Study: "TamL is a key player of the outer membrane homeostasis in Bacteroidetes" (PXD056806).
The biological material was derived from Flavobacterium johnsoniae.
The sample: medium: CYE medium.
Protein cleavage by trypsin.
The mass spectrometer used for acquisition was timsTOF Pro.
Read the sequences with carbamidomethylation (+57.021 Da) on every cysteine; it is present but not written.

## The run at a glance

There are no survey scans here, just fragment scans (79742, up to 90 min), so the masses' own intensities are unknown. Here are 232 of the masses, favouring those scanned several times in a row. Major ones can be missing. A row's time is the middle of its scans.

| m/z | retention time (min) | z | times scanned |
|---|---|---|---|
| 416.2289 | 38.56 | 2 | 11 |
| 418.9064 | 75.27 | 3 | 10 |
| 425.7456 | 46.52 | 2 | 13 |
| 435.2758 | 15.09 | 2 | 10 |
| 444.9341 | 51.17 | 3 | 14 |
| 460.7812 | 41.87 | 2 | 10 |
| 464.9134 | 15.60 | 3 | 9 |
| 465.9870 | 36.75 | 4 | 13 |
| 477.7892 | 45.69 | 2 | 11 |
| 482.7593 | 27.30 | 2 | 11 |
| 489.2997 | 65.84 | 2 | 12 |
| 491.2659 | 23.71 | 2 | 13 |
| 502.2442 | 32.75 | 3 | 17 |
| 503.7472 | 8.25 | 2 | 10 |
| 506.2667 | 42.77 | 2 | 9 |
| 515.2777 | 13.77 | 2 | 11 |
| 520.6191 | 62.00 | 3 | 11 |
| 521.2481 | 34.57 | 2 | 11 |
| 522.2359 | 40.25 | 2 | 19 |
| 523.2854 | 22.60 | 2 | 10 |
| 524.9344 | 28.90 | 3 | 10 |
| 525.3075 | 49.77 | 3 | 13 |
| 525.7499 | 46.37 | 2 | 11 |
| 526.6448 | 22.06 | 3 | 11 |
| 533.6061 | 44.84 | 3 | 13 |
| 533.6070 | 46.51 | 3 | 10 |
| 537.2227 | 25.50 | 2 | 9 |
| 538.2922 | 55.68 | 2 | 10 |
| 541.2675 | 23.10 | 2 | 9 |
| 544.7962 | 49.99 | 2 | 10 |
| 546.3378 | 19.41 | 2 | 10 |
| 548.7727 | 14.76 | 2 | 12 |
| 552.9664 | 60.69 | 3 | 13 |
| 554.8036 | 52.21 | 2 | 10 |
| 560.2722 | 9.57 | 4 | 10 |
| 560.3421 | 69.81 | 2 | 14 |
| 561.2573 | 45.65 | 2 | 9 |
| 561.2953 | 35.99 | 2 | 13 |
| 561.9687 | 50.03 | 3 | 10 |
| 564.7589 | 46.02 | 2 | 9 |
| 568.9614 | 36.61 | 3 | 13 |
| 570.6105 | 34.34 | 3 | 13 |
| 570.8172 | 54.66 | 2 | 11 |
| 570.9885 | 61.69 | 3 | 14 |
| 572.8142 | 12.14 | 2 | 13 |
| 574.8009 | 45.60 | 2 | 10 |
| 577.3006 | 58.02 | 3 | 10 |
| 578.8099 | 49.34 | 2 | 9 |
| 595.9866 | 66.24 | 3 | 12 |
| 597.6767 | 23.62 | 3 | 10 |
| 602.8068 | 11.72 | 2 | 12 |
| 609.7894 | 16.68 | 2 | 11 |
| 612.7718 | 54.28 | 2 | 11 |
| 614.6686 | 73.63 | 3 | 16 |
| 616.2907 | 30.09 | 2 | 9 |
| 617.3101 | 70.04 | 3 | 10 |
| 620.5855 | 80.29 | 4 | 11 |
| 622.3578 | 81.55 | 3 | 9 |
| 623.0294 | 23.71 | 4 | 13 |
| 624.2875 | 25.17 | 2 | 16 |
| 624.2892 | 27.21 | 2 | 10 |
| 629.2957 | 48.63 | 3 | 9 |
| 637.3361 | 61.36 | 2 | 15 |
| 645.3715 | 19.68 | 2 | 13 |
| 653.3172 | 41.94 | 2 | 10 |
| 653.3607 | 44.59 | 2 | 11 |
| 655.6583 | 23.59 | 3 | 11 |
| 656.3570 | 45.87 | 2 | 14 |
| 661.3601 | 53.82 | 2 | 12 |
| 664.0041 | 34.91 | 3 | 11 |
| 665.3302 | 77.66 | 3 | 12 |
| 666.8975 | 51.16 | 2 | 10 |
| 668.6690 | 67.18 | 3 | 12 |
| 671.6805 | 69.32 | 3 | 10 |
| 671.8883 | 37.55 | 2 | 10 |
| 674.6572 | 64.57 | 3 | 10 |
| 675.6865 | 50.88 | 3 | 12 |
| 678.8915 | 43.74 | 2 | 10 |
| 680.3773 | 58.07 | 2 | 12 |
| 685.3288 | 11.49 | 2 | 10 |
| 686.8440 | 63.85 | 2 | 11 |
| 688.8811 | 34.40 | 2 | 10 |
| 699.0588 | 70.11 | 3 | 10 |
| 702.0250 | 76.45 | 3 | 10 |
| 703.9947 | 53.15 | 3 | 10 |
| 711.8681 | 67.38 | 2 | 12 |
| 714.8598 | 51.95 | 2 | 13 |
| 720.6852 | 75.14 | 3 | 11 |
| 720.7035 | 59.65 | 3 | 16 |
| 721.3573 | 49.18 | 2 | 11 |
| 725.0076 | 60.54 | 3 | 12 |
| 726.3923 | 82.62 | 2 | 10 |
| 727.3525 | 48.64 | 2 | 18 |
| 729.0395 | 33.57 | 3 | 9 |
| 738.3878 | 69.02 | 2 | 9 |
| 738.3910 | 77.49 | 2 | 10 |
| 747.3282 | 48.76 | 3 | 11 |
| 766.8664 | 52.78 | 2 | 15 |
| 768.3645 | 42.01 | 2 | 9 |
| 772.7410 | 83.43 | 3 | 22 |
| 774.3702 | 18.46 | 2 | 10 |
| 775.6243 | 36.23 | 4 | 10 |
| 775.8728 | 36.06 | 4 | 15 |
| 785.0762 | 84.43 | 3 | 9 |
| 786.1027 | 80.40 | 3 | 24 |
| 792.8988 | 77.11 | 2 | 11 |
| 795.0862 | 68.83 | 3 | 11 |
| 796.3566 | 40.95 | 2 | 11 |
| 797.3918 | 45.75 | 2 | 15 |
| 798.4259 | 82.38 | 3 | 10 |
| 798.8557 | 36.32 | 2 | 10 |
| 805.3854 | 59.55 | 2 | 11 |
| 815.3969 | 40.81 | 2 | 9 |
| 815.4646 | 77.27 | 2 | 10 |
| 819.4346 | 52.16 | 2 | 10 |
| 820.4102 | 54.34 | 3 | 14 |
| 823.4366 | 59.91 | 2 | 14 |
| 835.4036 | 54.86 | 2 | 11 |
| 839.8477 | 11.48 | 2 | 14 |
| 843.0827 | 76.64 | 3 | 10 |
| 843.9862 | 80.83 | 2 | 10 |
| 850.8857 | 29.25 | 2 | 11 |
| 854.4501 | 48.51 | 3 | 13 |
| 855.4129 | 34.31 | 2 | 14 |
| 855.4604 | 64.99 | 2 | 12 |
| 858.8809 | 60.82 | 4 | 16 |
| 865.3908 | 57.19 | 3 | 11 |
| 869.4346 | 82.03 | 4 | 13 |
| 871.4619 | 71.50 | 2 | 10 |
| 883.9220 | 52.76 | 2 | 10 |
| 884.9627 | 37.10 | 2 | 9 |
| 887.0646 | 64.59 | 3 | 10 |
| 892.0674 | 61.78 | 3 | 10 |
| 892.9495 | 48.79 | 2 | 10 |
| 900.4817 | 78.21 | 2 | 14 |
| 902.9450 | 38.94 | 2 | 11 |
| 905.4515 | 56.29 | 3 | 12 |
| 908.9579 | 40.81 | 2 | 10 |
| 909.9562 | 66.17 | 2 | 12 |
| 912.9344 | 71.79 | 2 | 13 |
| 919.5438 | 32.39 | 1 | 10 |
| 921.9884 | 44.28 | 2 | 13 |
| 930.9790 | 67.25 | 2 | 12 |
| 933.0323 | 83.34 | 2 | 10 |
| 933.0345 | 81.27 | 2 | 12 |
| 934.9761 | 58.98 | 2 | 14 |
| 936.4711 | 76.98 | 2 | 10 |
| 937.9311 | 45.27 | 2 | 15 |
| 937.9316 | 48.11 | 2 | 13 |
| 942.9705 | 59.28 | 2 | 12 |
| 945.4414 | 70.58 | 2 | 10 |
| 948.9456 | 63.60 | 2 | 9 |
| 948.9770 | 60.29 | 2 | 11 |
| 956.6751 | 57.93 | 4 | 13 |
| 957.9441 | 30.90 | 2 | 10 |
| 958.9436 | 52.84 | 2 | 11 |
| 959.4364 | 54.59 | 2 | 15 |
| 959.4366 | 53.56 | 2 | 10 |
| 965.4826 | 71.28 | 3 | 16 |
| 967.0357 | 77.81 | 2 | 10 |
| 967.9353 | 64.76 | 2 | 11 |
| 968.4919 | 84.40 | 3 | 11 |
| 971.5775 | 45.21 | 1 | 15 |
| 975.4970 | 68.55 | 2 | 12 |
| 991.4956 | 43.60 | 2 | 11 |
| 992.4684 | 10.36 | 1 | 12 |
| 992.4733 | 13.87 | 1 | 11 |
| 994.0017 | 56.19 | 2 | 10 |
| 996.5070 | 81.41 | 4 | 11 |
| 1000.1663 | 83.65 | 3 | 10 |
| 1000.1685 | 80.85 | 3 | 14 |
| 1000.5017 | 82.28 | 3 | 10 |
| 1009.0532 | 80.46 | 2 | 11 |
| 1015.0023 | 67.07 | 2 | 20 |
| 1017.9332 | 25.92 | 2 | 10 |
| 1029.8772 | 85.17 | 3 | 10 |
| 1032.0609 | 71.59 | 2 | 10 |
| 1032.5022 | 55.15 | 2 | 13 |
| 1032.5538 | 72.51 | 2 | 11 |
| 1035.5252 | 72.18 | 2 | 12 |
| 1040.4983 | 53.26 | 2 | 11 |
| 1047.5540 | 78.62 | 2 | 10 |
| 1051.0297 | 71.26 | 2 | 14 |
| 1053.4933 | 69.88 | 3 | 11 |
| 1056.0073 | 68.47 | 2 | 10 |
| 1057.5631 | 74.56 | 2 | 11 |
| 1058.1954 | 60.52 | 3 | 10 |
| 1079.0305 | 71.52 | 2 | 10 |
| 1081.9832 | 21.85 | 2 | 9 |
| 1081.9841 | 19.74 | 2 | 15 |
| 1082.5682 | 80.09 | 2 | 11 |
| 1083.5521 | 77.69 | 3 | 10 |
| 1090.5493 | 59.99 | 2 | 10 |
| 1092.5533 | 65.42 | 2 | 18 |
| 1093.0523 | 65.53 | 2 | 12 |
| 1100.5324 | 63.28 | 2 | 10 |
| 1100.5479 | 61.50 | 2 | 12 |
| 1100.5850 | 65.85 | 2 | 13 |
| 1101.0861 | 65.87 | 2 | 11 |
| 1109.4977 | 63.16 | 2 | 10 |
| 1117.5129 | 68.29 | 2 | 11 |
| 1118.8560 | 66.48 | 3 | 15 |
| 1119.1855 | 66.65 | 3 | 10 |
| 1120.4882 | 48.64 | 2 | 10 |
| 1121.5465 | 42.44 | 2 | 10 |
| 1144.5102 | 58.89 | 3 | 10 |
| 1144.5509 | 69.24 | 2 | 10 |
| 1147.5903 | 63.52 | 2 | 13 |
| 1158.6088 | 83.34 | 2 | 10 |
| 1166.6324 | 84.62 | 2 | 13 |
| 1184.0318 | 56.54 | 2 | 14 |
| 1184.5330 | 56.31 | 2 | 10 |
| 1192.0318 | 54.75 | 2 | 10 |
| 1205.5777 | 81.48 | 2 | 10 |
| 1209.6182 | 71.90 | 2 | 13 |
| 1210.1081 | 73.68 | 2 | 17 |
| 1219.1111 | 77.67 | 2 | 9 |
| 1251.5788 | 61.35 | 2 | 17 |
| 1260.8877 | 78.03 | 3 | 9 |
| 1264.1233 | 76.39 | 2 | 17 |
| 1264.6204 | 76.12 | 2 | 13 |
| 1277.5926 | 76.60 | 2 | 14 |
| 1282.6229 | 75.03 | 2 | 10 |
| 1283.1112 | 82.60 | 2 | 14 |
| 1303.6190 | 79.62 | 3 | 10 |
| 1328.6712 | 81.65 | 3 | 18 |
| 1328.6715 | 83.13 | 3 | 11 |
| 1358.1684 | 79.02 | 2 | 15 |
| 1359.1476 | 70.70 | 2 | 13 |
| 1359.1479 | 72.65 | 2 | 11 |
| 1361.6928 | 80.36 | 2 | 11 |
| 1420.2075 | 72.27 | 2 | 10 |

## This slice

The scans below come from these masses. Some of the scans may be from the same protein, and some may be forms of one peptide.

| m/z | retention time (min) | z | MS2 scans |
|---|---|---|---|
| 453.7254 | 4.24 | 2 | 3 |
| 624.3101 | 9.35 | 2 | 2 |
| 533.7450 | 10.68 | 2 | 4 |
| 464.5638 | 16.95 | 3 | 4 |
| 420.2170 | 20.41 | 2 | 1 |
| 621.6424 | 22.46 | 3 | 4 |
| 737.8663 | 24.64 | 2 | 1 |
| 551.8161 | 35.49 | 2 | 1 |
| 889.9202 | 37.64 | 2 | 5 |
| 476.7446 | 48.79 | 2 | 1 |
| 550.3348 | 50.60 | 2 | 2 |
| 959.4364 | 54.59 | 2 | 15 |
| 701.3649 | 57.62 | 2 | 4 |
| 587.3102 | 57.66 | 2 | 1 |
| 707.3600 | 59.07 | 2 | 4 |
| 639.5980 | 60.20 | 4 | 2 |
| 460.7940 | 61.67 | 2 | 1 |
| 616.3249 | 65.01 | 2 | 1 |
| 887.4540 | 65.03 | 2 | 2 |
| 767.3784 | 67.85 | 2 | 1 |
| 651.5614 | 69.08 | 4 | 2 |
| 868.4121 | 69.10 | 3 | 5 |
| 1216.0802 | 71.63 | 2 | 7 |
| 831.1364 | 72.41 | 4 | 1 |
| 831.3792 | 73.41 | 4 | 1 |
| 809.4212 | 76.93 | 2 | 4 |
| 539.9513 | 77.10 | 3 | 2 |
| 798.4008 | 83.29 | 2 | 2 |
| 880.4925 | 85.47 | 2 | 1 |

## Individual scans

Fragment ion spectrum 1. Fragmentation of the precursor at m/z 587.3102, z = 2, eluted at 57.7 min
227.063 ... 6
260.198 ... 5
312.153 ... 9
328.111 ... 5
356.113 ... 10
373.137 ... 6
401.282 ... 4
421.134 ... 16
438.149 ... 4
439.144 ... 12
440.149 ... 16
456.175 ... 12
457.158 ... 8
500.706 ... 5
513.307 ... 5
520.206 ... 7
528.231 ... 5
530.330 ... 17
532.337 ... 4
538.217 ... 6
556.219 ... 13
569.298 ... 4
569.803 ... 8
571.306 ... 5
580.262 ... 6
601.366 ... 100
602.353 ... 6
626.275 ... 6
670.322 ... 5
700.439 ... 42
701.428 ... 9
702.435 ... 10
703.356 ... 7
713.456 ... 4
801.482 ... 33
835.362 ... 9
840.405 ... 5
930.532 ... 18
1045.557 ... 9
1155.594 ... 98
Fragment assignments: 227.06 b2-NH3, 356.11 b3-NH3, 373.14 b3, 401.28 y3, 456.18 b4-H2O, 457.16 b4-NH3, 513.31 y4-NH3, 530.33 y4, 556.22 b5-NH3, 601.37 y5, 626.28 b6-H2O, 700.44 y6, 801.48 y7, 930.53 y8, 1045.56 y9
Potential peptides:
1. QDETVAEIIR	near certain
Source protein: Metallophosphoesterase (Fjoh_4929, A5FA43)

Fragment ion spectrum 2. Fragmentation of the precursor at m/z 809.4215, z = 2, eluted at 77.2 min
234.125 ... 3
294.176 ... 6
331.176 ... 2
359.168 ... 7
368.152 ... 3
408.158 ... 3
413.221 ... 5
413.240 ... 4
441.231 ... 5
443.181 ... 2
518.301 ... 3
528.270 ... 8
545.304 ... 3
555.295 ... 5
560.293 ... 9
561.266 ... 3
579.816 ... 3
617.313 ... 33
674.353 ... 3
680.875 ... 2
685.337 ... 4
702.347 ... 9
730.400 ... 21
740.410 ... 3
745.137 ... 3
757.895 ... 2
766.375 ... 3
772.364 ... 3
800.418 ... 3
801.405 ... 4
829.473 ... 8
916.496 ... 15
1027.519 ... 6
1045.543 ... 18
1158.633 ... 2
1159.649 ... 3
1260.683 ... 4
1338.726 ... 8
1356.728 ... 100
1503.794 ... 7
Fragment assignments: 234.13 a2, 331.18 a3, 359.17 b3, 413.22 y3, 441.23 int. PTLE, 555.30 b5-H2O, 560.29 y4, 579.82 y10++, 617.31 y5, 674.35 a6, 702.35 b6, 730.40 y6, 772.36 b7-NH3, 800.42 parent-H2O++, 829.47 y7, 916.50 y8, 1027.52 y9-H2O, 1045.54 y9, 1158.63 y10, 1338.73 y12-H2O, 1356.73 y12, 1503.79 y13
Potential peptides:
1. NFPTLESVLGFTHR	near certain
Source protein: Metallophosphoesterase (Fjoh_4929, A5FA43)

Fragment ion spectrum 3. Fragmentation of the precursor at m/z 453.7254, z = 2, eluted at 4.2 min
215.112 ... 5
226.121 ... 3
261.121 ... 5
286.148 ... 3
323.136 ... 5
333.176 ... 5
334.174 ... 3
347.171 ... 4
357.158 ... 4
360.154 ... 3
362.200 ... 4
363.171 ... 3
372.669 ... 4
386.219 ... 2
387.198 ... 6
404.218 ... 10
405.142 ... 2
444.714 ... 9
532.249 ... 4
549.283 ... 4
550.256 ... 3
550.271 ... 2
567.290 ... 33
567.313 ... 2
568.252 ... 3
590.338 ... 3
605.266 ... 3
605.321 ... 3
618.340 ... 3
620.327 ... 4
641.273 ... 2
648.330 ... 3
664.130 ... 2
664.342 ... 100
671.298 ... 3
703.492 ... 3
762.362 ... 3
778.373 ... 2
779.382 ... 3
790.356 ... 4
Fragment assignments: 215.11 a2, 261.12 int. PY, 286.15 y2-NH3, 323.14 b3-NH3, 386.22 y3-H2O, 387.20 y3-NH3, 404.22 y3, 444.71 parent-H2O++, 549.28 y4-H2O, 550.26 y4-NH3, 567.29 y4, 664.34 y5, 778.37 y6
Potential peptides:
1. QNPYTQR	near certain
Source protein: Metallophosphoesterase (Fjoh_4929, A5FA43)

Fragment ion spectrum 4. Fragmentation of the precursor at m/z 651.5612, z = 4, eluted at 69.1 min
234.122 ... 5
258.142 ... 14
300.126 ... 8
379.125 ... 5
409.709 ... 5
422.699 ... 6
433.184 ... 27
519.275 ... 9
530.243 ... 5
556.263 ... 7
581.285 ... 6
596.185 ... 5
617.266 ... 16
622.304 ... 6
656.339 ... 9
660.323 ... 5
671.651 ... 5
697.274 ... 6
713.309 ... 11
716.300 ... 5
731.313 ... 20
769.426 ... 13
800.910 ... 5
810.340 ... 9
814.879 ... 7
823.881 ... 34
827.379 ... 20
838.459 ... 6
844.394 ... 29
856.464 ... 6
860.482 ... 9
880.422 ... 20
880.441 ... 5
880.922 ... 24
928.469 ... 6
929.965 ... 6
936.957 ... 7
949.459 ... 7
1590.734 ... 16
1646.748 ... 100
Fragment assignments: 234.12 a2, 258.14 y2-H2O, 433.18 b4, 519.28 y4, 530.24 b5, 617.27 b6, 656.34 y5, 713.31 b7-H2O, 731.31 b7, 769.43 y6, 814.88 y14-H2O++, 823.88 y14++, 827.38 b8-NH3, 844.39 b8, 880.42 y15++, 880.92 y15++ isotope, 928.47 y16-NH3++, 936.96 y16++, 1646.75 y14
Potential peptides:
1. NFGNPSNIIGTDDMMLNLHKDEK	very likely
Source protein: Metallophosphoesterase (Fjoh_4929, A5FA43)

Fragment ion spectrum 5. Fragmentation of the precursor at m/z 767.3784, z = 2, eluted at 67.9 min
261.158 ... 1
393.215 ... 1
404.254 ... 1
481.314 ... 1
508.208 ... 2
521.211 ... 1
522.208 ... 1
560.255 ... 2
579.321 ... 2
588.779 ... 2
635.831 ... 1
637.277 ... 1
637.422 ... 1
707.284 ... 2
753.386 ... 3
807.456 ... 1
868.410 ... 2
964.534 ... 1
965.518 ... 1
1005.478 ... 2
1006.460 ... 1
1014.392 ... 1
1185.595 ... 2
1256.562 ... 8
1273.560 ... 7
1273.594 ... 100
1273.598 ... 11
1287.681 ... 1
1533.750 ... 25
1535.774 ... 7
Fragment assignments: 261.16 b2, 404.25 y4, 521.21 int. PGNHD, 560.26 y9++, 588.78 y10++, 707.28 int. PGNHDW, 753.39 y6, 868.41 y7, 1005.48 y8, 1256.56 b11-H2O, 1273.59 y11, 1533.75 parent
Potential peptides:
1. FIPGNHDWYSGIK	near certain
Source protein: Metallophosphoesterase (Fjoh_4929, A5FA43)

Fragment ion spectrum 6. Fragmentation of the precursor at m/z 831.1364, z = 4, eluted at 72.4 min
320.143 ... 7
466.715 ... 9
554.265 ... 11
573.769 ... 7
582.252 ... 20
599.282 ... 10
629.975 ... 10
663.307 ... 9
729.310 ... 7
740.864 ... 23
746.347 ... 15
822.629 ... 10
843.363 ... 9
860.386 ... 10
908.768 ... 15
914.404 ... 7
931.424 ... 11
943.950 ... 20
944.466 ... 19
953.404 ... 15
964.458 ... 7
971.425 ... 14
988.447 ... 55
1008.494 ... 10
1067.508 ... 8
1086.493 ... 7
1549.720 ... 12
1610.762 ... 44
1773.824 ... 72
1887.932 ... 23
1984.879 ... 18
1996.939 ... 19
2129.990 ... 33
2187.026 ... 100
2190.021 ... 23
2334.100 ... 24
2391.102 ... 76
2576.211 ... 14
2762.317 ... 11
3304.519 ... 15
Fragment assignments: 582.25 b6-NH3, 599.28 b6, 729.31 b7-NH3, 746.35 b7, 843.36 b8-NH3, 860.39 b8, 914.40 b9-NH3, 931.42 b9, 943.95 y16++, 971.43 b10-NH3, 988.45 b10, 1610.76 y14, 1773.82 y15, 1996.94 y17-H2O, 2129.99 y18, 2187.03 y19, 2334.10 y20, 2391.10 y21, 2576.21 y23
Potential peptides:
1. QNGLGEFNAGFGDQLYMVEERPADNHLDGK	very likely
Source protein: Metallophosphoesterase (Fjoh_4929, A5FA43)

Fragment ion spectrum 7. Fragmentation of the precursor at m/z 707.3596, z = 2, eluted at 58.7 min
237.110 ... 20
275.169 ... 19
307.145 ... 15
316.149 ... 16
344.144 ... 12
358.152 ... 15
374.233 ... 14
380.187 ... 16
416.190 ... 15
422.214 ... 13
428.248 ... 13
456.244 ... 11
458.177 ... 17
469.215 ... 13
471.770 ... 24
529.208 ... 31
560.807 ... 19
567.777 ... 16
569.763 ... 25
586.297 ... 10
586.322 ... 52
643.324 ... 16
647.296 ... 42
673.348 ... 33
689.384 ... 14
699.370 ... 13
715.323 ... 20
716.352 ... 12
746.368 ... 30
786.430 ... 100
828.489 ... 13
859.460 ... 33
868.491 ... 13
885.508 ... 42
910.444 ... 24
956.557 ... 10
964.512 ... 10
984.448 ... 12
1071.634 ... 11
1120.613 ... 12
Fragment assignments: 275.17 y2, 374.23 y3, 458.18 b3, 529.21 b4, 586.32 y5, 673.35 y6, 786.43 y7, 868.49 y8-NH3, 885.51 y8, 956.56 y9
Potential peptides:
1. MYYAVLSPDVQK	near certain
Source protein: Alkyl hydroperoxide reductase/ Thiol specific antioxidant/ Mal allergen (Fjoh_2011, A5FIC8)

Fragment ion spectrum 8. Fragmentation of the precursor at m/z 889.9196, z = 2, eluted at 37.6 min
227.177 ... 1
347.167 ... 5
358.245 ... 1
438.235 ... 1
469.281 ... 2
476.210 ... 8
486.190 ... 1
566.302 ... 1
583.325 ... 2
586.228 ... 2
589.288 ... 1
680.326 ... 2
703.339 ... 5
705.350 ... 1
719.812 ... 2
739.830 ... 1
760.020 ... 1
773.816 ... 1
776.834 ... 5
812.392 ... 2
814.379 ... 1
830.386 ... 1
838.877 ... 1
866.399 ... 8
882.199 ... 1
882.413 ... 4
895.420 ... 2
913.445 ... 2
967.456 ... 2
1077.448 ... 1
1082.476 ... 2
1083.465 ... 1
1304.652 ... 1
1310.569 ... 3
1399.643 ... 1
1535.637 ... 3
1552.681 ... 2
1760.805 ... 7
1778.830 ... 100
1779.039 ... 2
Fragment assignments: 227.18 b2, 347.17 y3, 469.28 b5, 476.21 y4, 566.30 b6-NH3, 583.33 b6, 589.29 y5, 680.33 b7-NH3, 703.34 y6, 719.81 y12++, 776.83 y14++, 812.39 b8, 866.40 y7, 895.42 b9-H2O, 913.45 b9, 967.46 y8, 1082.48 y9, 1310.57 y11, 1535.64 y14-NH3, 1552.68 y14, 1778.83 parent
Potential peptides:
1. LIGGQNNDTYNIEN[Deamidated]GR	very likely
Source protein: Metallophosphoesterase (Fjoh_4929, A5FA43)

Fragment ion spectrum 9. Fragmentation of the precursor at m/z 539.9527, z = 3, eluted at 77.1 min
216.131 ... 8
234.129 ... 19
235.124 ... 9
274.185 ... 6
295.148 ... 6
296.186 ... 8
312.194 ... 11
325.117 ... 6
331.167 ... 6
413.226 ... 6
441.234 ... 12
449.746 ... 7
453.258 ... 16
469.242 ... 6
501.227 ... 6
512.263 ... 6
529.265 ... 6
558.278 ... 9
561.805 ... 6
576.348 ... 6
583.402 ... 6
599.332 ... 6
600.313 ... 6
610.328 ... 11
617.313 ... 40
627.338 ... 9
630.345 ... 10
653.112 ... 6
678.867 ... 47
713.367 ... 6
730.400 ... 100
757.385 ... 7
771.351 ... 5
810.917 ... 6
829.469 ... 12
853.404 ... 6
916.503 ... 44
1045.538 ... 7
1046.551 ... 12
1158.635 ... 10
Same neutral mass as scan 2, in a different charge state and at about the same time. The peaks in common include scan 2's y3, y5, y6, y7, y8, y9 and y10.
Fragment assignments: 295.15 y2-NH3, 312.19 int. PTL, 413.23 y3, 441.23 int. PTLE, 449.75 y8-H2O++, 617.31 y5, 627.34 int. PTLESV, 630.35 y11++, 678.87 y12++, 713.37 y6-NH3, 730.40 y6, 829.47 y7, 916.50 y8, 1045.54 y9, 1158.64 y10
Potential peptides:
1. NFPTLESVLGFTHR	near certain
Source protein: Metallophosphoesterase (Fjoh_4929, A5FA43)

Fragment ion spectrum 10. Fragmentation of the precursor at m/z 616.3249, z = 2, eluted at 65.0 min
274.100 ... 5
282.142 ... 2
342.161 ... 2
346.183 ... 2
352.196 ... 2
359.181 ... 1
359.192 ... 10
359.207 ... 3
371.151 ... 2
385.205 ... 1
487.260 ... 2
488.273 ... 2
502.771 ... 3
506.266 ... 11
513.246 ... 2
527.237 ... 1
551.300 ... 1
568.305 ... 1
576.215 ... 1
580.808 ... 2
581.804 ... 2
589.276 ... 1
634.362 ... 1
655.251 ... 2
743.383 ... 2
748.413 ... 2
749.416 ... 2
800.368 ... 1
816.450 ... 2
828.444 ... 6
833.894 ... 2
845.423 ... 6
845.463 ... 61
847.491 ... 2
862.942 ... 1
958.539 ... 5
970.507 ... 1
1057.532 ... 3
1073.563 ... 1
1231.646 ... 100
Fragment assignments: 274.10 b3, 359.21 y3, 506.27 y4, 580.81 y10++, 634.36 y5, 748.41 y6, 828.44 y7-NH3, 845.46 y7, 958.54 y8, 970.51 b9, 1057.53 b10, 1073.56 y9, 1231.65 parent
Potential peptides:
1. ASDIPNKFPSR	near certain
Source protein: Metallophosphoesterase (Fjoh_4929, A5FA43)

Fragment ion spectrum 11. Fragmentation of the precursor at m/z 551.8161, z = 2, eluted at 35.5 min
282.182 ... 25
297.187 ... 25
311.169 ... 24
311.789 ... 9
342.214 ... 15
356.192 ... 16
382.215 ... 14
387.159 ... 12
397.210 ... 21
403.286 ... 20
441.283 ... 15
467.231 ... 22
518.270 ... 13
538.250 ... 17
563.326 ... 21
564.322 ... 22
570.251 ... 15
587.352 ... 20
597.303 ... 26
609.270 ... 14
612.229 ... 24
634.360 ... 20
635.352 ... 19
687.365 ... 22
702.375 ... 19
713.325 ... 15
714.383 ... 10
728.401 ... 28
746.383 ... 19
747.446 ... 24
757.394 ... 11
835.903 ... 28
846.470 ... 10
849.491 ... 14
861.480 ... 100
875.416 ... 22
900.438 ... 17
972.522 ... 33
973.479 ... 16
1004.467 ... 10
Fragment assignments: 356.19 b3, 563.33 y5, 634.36 y6, 747.45 y7, 861.48 y8, 972.52 y9-NH3
Potential peptides:
1. IQNIAGPVYK	very likely
Source protein: Alkyl hydroperoxide reductase/ Thiol specific antioxidant/ Mal allergen (Fjoh_2011, A5FIC8)

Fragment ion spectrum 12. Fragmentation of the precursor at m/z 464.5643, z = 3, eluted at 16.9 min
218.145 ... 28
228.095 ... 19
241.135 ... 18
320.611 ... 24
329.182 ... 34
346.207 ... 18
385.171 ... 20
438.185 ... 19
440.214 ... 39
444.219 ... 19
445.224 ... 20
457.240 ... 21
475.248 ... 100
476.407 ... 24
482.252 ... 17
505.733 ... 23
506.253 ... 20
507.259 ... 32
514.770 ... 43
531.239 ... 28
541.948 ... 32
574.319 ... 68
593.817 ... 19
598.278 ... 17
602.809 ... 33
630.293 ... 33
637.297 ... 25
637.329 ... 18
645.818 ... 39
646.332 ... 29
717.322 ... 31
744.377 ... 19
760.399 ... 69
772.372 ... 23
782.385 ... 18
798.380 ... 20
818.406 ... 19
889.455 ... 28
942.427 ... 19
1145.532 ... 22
Fragment assignments: 228.10 b3-H2O, 329.18 y3-NH3, 346.21 y3, 445.22 y7++, 457.24 y4-H2O, 475.25 y4, 574.32 y5, 637.30 y11-NH3++, 645.82 y11++, 760.40 y6
Potential peptides:
1. TSGEKEWVEQAK	near certain
Source protein: Metallophosphoesterase (Fjoh_4929, A5FA43)

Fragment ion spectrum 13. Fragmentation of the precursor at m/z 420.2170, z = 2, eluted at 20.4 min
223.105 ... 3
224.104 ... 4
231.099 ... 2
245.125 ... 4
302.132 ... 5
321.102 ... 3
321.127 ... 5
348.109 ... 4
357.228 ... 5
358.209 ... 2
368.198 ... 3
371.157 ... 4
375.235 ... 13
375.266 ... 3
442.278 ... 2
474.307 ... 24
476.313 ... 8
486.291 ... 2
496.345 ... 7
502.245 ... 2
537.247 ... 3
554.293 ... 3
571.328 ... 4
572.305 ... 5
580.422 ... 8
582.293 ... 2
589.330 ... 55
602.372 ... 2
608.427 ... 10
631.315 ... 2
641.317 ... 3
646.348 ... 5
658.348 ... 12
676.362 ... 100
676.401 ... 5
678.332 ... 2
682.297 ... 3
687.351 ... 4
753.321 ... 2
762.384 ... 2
Fragment assignments: 223.11 a2, 245.13 y2-NH3, 302.13 int. SDV, 357.23 y3-H2O, 358.21 y3-NH3, 375.24 y3, 474.31 y4, 571.33 y5-H2O, 572.31 y5-NH3, 589.33 y5, 658.35 y6-H2O, 676.36 y6
Potential peptides:
1. YSDVLSR	near certain
Source protein: Metallophosphoesterase (Fjoh_4929, A5FA43)

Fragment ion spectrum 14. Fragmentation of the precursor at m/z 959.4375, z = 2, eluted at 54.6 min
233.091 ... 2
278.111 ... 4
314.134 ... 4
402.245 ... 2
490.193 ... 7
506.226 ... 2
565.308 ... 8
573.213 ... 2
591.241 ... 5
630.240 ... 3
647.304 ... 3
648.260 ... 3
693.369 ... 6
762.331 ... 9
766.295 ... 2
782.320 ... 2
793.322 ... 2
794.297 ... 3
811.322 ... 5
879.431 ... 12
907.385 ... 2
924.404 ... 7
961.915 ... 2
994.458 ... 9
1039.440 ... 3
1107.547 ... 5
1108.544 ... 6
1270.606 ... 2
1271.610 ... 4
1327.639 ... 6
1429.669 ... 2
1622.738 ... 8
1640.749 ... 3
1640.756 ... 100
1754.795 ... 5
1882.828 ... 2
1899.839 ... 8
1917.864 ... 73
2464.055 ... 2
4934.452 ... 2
Fragment assignments: none
Potential peptides: none found
A peptide near this m/z would explain some peaks: YNPDTGYLNGEQYNIR, charge 2, m/z 958.94; its peaks: 402.25 y3, 490.19 b4, 565.31 y4, 591.24 b5, 648.26 b6, 693.37 y5, 811.32 b7, 879.43 y7, 924.40 b8

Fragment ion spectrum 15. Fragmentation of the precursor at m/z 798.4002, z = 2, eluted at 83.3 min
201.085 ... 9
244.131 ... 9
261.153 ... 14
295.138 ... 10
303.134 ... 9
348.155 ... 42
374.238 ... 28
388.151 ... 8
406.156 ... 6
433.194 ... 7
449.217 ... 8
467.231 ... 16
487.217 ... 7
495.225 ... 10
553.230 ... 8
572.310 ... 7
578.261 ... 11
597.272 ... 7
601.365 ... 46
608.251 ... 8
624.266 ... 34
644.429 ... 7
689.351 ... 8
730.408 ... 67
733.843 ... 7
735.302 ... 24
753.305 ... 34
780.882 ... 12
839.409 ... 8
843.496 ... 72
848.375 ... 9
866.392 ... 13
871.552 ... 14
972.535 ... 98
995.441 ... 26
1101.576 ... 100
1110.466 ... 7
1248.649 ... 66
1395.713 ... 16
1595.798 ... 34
Fragment assignments: 201.09 b2, 244.13 y2-NH3, 261.15 y2, 348.16 b3, 374.24 y3, 467.23 a4, 495.23 b4, 553.23 int. FFEE, 601.37 y5, 624.27 b5, 689.35 y11-H2O++, 730.41 y6, 735.30 b6-H2O, 753.31 b6, 843.50 y7, 848.38 b7-H2O, 866.39 b7, 972.54 y8, 995.44 b8, 1101.58 y9, 1248.65 y10, 1395.71 y11, 1595.80 parent
Potential peptides:
1. EAFFEELENILNK	near certain
Source protein: Metallophosphoesterase (Fjoh_4929, A5FA43)

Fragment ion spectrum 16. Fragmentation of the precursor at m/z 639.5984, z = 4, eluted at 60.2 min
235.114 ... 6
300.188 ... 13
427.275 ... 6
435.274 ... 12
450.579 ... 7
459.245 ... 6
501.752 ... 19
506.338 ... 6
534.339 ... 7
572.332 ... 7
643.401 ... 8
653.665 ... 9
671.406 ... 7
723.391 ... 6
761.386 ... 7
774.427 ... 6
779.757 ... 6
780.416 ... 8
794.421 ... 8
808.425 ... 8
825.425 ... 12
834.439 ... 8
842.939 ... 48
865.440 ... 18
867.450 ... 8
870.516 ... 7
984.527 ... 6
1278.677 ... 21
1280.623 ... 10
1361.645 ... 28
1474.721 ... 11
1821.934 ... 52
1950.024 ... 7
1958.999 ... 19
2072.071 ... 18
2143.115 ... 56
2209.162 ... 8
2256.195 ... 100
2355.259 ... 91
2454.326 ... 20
Fragment assignments: 300.19 b3, 435.27 int. LAIH, 459.25 y4-NH3, 501.75 y9++, 653.67 y18+++, 794.42 y15++, 808.43 y7, 834.44 y16-NH3++, 842.94 y16++, 865.44 y8, 1361.65 y13, 1474.72 y14, 1821.93 y17, 1959.00 y18, 2072.07 y19, 2143.12 y20, 2256.20 y21, 2355.26 y22, 2454.33 y23
Potential peptides:
1. TVVLAIHHPLLSNGTHGGQFSLEK	near certain
Source protein: Metallophosphoesterase (Fjoh_4929, A5FA43)

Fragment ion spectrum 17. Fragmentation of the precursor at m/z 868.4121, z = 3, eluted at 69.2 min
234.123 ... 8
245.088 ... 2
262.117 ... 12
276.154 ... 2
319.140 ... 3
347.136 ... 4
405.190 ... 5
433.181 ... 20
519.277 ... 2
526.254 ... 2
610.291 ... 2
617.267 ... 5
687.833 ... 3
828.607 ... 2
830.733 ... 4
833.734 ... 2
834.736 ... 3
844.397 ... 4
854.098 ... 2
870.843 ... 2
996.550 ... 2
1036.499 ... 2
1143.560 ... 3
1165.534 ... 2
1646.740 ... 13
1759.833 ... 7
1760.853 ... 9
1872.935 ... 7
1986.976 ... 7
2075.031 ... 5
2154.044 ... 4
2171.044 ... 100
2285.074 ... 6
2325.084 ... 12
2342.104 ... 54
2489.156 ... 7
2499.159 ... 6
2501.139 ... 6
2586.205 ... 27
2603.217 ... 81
Same neutral mass as scan 4, in a different charge state and at about the same time. Recurring here: that scan's b4, b6, b8, y4 and y14.
Fragment assignments: 234.12 a2, 245.09 b2-NH3, 262.12 b2, 276.15 y2, 319.14 b3, 405.19 a4, 433.18 b4, 519.28 y4, 617.27 b6, 844.40 b8, 996.55 y8, 1646.74 y14, 1759.83 y15, 1872.94 y16, 1986.98 y17, 2154.04 y19-NH3, 2171.04 y19, 2285.07 y20, 2325.08 y21-NH3, 2342.10 y21, 2489.16 y22, 2603.22 parent
Potential peptides:
1. NFGNPSNIIGTDDMMLNLHKDEK	near certain
Source protein: Metallophosphoesterase (Fjoh_4929, A5FA43)

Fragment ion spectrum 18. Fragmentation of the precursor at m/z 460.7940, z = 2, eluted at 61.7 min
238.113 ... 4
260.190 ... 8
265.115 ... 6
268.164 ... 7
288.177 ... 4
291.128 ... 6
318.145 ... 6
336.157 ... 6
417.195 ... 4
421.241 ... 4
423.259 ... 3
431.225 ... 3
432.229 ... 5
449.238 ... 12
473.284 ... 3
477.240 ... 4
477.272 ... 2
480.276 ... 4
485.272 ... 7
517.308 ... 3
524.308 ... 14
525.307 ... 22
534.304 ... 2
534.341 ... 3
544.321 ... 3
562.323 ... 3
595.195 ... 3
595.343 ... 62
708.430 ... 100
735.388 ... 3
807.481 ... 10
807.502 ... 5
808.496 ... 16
Fragment assignments: 318.15 int. ATY-H2O, 336.16 int. ATY, 423.26 y3, 449.24 int. LATY, 524.31 y4, 595.34 y5, 708.43 y6, 807.50 y7
Potential peptides:
1. LVLATYIK	toss-up
2. LVLATYLK	toss-up
Source protein: Metallophosphoesterase (Fjoh_4929, A5FA43)

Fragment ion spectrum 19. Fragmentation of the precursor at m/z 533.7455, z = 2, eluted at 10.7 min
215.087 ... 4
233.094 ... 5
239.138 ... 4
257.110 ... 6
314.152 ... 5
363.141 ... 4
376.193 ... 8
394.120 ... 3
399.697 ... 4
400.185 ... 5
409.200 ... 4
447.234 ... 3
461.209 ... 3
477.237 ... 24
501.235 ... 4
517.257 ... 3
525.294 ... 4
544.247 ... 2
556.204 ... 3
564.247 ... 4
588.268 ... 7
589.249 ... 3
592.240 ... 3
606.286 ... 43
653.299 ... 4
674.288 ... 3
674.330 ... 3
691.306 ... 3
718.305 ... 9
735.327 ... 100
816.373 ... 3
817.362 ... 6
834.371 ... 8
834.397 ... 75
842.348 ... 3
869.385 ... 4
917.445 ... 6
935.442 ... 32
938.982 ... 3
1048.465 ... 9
Fragment assignments: 215.09 b2-H2O, 233.09 b2, 314.15 b3-H2O, 376.19 y3, 461.21 b4, 477.24 y4, 588.27 y5-H2O, 589.25 y5-NH3, 606.29 y5, 691.31 b6, 718.31 y6-NH3, 735.33 y6, 816.37 y7-H2O, 817.36 y7-NH3, 834.40 y7, 917.45 y8-H2O, 935.44 y8
Potential peptides:
1. MTVEETSNR	near certain
Source protein: Metallophosphoesterase (Fjoh_4929, A5FA43)

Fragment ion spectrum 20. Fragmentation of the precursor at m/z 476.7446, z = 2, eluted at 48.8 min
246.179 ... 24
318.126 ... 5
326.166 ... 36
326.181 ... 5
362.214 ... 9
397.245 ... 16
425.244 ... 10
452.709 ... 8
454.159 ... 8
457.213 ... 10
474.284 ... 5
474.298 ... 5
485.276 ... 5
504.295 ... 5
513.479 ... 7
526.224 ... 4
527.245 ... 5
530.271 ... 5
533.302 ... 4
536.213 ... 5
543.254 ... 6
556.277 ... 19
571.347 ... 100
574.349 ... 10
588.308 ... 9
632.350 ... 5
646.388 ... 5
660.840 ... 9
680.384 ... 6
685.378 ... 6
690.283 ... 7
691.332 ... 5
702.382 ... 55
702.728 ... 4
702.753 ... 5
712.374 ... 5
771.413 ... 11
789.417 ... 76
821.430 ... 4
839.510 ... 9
Fragment assignments: 246.18 y2, 457.21 int. MPID, 474.30 y4, 571.35 y5, 702.38 y6, 771.41 y7-H2O, 789.42 y7
Potential peptides:
1. YSMPIDVK	near certain
Source protein: Metallophosphoesterase (Fjoh_4929, A5FA43)

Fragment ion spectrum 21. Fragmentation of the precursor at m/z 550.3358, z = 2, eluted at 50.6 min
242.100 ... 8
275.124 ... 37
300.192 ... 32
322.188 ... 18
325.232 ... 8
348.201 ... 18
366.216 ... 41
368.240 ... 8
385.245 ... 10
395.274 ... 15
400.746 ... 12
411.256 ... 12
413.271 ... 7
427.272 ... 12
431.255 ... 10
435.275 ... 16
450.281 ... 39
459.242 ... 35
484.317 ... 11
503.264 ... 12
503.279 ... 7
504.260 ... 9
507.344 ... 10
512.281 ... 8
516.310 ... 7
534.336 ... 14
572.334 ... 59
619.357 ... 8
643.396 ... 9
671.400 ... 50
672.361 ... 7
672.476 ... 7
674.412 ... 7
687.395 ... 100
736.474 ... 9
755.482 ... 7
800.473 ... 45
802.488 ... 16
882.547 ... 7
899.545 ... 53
Compared with scan 16, the neutral mass is about 1455.71 Da lighter. The peaks in common include that scan's b3. Moved by the same mass: scan 16's y18 to 503.28 (y4 here), y20 to 687.40 (y6 here), y21 to 800.47 (y7 here), y22 to 899.55 (y8 here).
Fragment assignments: 275.12 int. HH, 300.19 b3, 322.19 int. AIH, 366.22 y3, 400.75 y7++, 413.27 b4, 435.28 int. LAIH, 450.28 y8++, 484.32 b5, 503.28 y4, 687.40 y6, 800.47 y7, 899.55 y8
Potential peptides:
1. TVVLAIHHPL	near certain
Source protein: Metallophosphoesterase (Fjoh_4929, A5FA43)

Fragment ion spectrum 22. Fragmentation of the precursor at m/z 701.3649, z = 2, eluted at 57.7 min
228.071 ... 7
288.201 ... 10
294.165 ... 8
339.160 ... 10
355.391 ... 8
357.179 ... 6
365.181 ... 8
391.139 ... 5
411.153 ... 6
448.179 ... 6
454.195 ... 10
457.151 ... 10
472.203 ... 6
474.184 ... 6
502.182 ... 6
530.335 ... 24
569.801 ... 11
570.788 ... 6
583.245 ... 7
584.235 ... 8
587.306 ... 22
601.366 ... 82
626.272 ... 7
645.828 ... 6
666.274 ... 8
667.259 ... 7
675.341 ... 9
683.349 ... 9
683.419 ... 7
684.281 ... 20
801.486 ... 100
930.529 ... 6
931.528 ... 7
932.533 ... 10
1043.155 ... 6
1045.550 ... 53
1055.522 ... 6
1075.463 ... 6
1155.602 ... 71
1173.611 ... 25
Relative to scan 1, this peptide measures about 228.11 Da heavier. Recurring here: scan 1's y4, y5, y7, y8 and y9.
Fragment assignments: 288.20 y2, 339.16 b3-H2O, 357.18 b3, 454.20 b4-H2O, 472.20 b4, 474.18 int. QDET, 530.34 y4, 583.25 b5-H2O, 587.31 y10++, 601.37 y5, 683.42 y6-NH3, 684.28 b6-H2O, 801.49 y7, 930.53 y8, 1045.55 y9, 1155.60 y10-H2O, 1173.61 y10
Potential peptides:
1. EVQDETVAEIIR	near certain
Source protein: Metallophosphoesterase (Fjoh_4929, A5FA43)

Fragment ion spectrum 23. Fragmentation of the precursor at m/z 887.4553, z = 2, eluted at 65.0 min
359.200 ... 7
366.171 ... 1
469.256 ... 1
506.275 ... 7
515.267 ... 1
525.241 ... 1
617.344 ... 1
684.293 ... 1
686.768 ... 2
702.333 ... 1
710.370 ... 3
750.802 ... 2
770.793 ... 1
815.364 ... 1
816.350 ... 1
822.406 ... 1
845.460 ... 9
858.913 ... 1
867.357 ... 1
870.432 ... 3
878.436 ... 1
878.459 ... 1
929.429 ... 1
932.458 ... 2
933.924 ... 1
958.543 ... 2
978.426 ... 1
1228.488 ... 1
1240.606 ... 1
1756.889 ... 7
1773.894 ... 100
Against scan 10, this peptide measures about 542.26 Da heavier. Shared peaks include that scan's y3, y4, y7 and y8. Moved by the same mass: that scan's b3 to 816.35 (b7 here).
Fragment assignments: 359.20 y3, 506.28 y4, 525.24 b4-H2O, 617.34 y5-NH3, 684.29 b6-NH3, 816.35 b7, 845.46 y7, 878.44 parent-H2O++, 929.43 b8, 958.54 y8, 1773.89 parent
Potential peptides:
1. EINWASDIPNKFPSR	very likely
Source protein: Metallophosphoesterase (Fjoh_4929, A5FA43)

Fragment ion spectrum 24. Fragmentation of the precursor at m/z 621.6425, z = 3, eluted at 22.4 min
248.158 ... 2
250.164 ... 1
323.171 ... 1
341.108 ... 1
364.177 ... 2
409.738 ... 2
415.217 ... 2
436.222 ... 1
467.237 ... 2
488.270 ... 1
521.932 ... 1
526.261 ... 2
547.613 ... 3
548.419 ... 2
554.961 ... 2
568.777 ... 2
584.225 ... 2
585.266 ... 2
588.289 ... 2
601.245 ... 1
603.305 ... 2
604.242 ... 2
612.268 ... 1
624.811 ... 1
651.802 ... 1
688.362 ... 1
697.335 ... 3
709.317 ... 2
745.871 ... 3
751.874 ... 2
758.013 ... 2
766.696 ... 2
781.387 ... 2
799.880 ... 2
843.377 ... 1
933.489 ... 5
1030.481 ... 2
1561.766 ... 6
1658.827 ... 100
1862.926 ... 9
Fragment assignments: 248.16 y2, 409.74 y7++, 415.22 int. LAET, 526.26 int. PADKN, 651.80 b12++, 688.36 y12++, 745.87 y13++, 781.39 y14++, 799.88 b15-NH3++, 933.49 y8, 1561.77 y14, 1658.83 y15, 1862.93 parent
Potential peptides:
1. GFPADKNAEDKELAETK	near certain
Source protein: Metallophosphoesterase (Fjoh_4929, A5FA43)

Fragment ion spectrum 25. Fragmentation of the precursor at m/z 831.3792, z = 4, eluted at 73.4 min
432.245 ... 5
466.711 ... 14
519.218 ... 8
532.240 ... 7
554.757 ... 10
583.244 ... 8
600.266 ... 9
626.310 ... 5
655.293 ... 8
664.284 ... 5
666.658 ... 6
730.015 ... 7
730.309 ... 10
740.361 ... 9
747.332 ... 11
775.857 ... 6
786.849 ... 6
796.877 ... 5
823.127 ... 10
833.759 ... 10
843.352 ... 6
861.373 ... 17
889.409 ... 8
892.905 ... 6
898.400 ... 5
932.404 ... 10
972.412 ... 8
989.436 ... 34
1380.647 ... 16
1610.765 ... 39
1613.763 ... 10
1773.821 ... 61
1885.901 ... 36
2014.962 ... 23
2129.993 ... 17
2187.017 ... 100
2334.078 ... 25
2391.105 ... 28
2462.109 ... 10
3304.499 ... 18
Against scan 6, this peptide measures about 0.97 Da heavier. Recurring here: that scan's y14, y15, y18, y19, y20 and y21. Moved by the same mass: that scan's b6 to 600.27, b7 to 747.33, b8 to 861.37, b9 to 932.40, b10 to 989.44.
Fragment assignments: 432.25 y4, 600.27 b6, 626.31 y11++, 730.31 b7-NH3, 740.36 y13++, 747.33 b7, 796.88 y14-H2O++, 843.35 b8-H2O, 861.37 b8, 932.40 b9, 972.41 b10-NH3, 989.44 b10, 1380.65 y12, 1610.77 y14, 1773.82 y15, 2014.96 y17, 2129.99 y18, 2187.02 y19, 2334.08 y20, 2391.11 y21
Potential peptides:
1. QN[Deamidated]GLGEFNAGFGDQLYMVEERPADNHLDGK	very likely
Source protein: Metallophosphoesterase (Fjoh_4929, A5FA43)

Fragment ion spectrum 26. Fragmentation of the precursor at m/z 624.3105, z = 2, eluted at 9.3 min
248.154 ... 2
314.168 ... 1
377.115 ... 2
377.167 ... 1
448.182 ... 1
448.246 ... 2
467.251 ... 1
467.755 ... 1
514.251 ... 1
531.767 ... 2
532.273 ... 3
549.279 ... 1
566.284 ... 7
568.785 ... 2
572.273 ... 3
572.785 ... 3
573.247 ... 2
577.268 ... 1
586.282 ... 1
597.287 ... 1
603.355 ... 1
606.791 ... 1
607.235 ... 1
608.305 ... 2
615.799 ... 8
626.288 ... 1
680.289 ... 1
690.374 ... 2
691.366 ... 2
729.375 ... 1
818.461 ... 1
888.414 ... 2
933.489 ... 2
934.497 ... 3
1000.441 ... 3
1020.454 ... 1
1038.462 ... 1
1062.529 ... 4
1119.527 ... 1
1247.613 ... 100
Fragment assignments: 448.25 y4, 467.25 y8++, 467.76 y8++ isotope, 531.77 y9++, 615.80 parent-NH3++, 690.37 y6, 818.46 y7, 933.49 y8, 1000.44 b9, 1062.53 y9, 1247.61 parent
Potential peptides:
1. NAEDKELAETK	very likely
Source protein: Metallophosphoesterase (Fjoh_4929, A5FA43)

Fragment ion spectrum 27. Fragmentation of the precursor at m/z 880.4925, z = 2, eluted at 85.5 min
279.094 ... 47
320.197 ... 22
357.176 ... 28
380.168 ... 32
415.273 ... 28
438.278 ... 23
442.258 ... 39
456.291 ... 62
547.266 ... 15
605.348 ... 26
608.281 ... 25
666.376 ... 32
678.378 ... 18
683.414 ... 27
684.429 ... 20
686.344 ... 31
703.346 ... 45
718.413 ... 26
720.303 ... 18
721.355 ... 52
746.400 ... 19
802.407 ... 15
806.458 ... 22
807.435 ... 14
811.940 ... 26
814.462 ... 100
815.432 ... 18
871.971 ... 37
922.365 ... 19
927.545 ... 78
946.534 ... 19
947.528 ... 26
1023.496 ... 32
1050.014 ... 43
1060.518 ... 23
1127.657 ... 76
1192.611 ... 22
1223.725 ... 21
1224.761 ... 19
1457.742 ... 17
Fragment assignments: 279.09 b2, 357.18 int. DGAL, 438.28 y4-H2O, 456.29 y4, 683.41 y6, 814.46 y7, 815.43 b8-H2O, 871.97 parent-NH3++, 927.55 y8, 946.53 b9, 1127.66 y10, 1223.73 y11-NH3
Potential peptides:
1. YDGALLSILMNIPALR	very likely
Source protein: Metallophosphoesterase (Fjoh_4929, A5FA43)

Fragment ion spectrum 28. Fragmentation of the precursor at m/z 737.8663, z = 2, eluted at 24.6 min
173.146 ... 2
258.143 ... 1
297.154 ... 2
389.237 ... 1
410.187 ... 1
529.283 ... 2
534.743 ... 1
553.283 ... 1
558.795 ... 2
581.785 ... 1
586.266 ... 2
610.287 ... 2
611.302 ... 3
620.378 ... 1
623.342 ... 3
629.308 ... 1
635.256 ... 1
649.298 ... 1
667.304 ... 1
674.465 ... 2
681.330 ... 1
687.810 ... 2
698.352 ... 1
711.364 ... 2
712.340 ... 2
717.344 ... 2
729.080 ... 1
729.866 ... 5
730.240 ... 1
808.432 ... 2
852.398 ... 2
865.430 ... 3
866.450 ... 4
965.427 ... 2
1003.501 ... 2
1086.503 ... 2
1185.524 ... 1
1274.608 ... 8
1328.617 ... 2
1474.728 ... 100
Against scan 16, this peptide measures about 1080.65 Da lighter. The peaks in common include that scan's y7 and y8. Shifted by that mass: that scan's y22 to 1274.61 (y12 here).
Fragment assignments: 258.14 y2-H2O, 297.15 b3-H2O, 389.24 y3, 534.74 b11-H2O++, 610.29 b6, 623.34 y5, 629.31 y12-NH3++, 649.30 b7-H2O, 667.30 b7, 681.33 y13++, 808.43 y7, 852.40 b9, 865.43 y8, 1086.50 b11, 1274.61 y12, 1328.62 b13, 1474.73 parent
Potential peptides:
1. LSNGTHGGQFSLEK	near certain
Source protein: Metallophosphoesterase (Fjoh_4929, A5FA43)

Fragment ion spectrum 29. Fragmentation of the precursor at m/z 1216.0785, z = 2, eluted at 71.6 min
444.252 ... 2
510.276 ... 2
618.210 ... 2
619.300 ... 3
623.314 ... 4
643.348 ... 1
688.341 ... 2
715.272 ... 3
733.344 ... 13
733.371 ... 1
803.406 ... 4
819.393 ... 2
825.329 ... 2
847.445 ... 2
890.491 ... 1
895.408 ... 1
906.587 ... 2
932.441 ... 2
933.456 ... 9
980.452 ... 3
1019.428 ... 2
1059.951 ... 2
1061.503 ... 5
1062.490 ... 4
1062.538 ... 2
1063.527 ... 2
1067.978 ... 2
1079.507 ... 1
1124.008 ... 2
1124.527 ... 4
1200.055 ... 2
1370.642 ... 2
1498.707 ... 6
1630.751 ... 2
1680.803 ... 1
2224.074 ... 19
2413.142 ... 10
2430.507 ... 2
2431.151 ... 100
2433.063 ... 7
Fragment assignments: 619.30 y5, 623.31 b6-NH3, 733.34 y7, 803.41 b7, 932.44 b8, 933.46 y9, 1061.50 y11, 1062.49 b9-NH3, 1079.51 b9, 1124.01 y20++, 1370.64 b11, 1498.71 b13, 1680.80 b15-H2O, 2431.15 parent
Potential peptides:
1. AILNNNYEFYQGASLGGDTDLR	very likely
Source protein: Metallophosphoesterase (Fjoh_4929, A5FA43)

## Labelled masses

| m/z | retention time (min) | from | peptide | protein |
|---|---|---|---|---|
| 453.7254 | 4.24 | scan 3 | QNPYTQR | Metallophosphoesterase (A5FA43) |
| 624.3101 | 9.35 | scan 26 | NAEDKELAETK | Metallophosphoesterase (A5FA43) |
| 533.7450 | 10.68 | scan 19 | MTVEETSNR | Metallophosphoesterase (A5FA43) |
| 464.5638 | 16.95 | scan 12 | TSGEKEWVEQAK | Metallophosphoesterase (A5FA43) |
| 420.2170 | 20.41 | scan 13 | YSDVLSR | Metallophosphoesterase (A5FA43) |
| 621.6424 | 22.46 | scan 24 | GFPADKNAEDKELAETK | Metallophosphoesterase (A5FA43) |
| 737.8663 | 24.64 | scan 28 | LSNGTHGGQFSLEK | Metallophosphoesterase (A5FA43) |
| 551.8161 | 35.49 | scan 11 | IQNIAGPVYK | Alkyl hydroperoxide reductase/ Thiol specific antioxidant/ Mal allergen (A5FIC8) |
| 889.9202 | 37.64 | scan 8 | LIGGQNNDTYNIEN[Deamidated]GR | Metallophosphoesterase (A5FA43) |
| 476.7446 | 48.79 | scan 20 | YSMPIDVK | Metallophosphoesterase (A5FA43) |
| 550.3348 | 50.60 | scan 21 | TVVLAIHHPL | Metallophosphoesterase (A5FA43) |
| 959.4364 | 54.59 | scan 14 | unlabelled | - |
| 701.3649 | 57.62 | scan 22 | EVQDETVAEIIR | Metallophosphoesterase (A5FA43) |
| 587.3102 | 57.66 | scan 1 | QDETVAEIIR | Metallophosphoesterase (A5FA43) |
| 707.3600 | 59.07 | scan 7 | MYYAVLSPDVQK | Alkyl hydroperoxide reductase/ Thiol specific antioxidant/ Mal allergen (A5FIC8) |
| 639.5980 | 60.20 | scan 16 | TVVLAIHHPLLSNGTHGGQFSLEK | Metallophosphoesterase (A5FA43) |
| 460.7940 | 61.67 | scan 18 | LVLATYIK (I or L uncertain) | Metallophosphoesterase (A5FA43) |
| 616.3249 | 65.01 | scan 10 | ASDIPNKFPSR | Metallophosphoesterase (A5FA43) |
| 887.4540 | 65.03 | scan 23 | EINWASDIPNKFPSR | Metallophosphoesterase (A5FA43) |
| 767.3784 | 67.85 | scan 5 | FIPGNHDWYSGIK | Metallophosphoesterase (A5FA43) |
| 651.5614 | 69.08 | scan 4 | NFGNPSNIIGTDDMMLNLHKDEK | Metallophosphoesterase (A5FA43) |
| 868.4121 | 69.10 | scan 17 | NFGNPSNIIGTDDMMLNLHKDEK | Metallophosphoesterase (A5FA43) |
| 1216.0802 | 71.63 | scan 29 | AILNNNYEFYQGASLGGDTDLR | Metallophosphoesterase (A5FA43) |
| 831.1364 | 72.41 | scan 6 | QNGLGEFNAGFGDQLYMVEERPADNHLDGK | Metallophosphoesterase (A5FA43) |
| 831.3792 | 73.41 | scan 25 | QN[Deamidated]GLGEFNAGFGDQLYMVEERPADNHLDGK | Metallophosphoesterase (A5FA43) |
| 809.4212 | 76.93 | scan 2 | NFPTLESVLGFTHR | Metallophosphoesterase (A5FA43) |
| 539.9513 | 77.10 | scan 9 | NFPTLESVLGFTHR | Metallophosphoesterase (A5FA43) |
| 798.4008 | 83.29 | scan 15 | EAFFEELENILNK | Metallophosphoesterase (A5FA43) |
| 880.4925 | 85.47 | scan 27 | YDGALLSILMNIPALR | Metallophosphoesterase (A5FA43) |

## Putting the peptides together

- Scans 1, 2, 3, 4, 5, 6, 8, 9, 10, 12, 13, 15, 16, 17, 18, 19, 20, 21, 22, 23, 24, 25, 26, 27, 28 and 29: 23 peptides of Metallophosphoesterase (Fjoh_4929, A5FA43). These scans cover residues 103-119, 136-148, 214-226, 231-254, 391-405, 434-441, 549-601, 656-671, 700-711, 732-743, 759-765, 841-856, 928-934, 1030-1038, 1096-1109, 1116-1123 and 1126-1147 of its 1243 residues.
- Scans 7 and 11: 2 peptides of Alkyl hydroperoxide reductase/ Thiol specific antioxidant/ Mal allergen (Fjoh_2011, A5FIC8). These scans cover residues 133-142 and 210-221 of its 378 residues.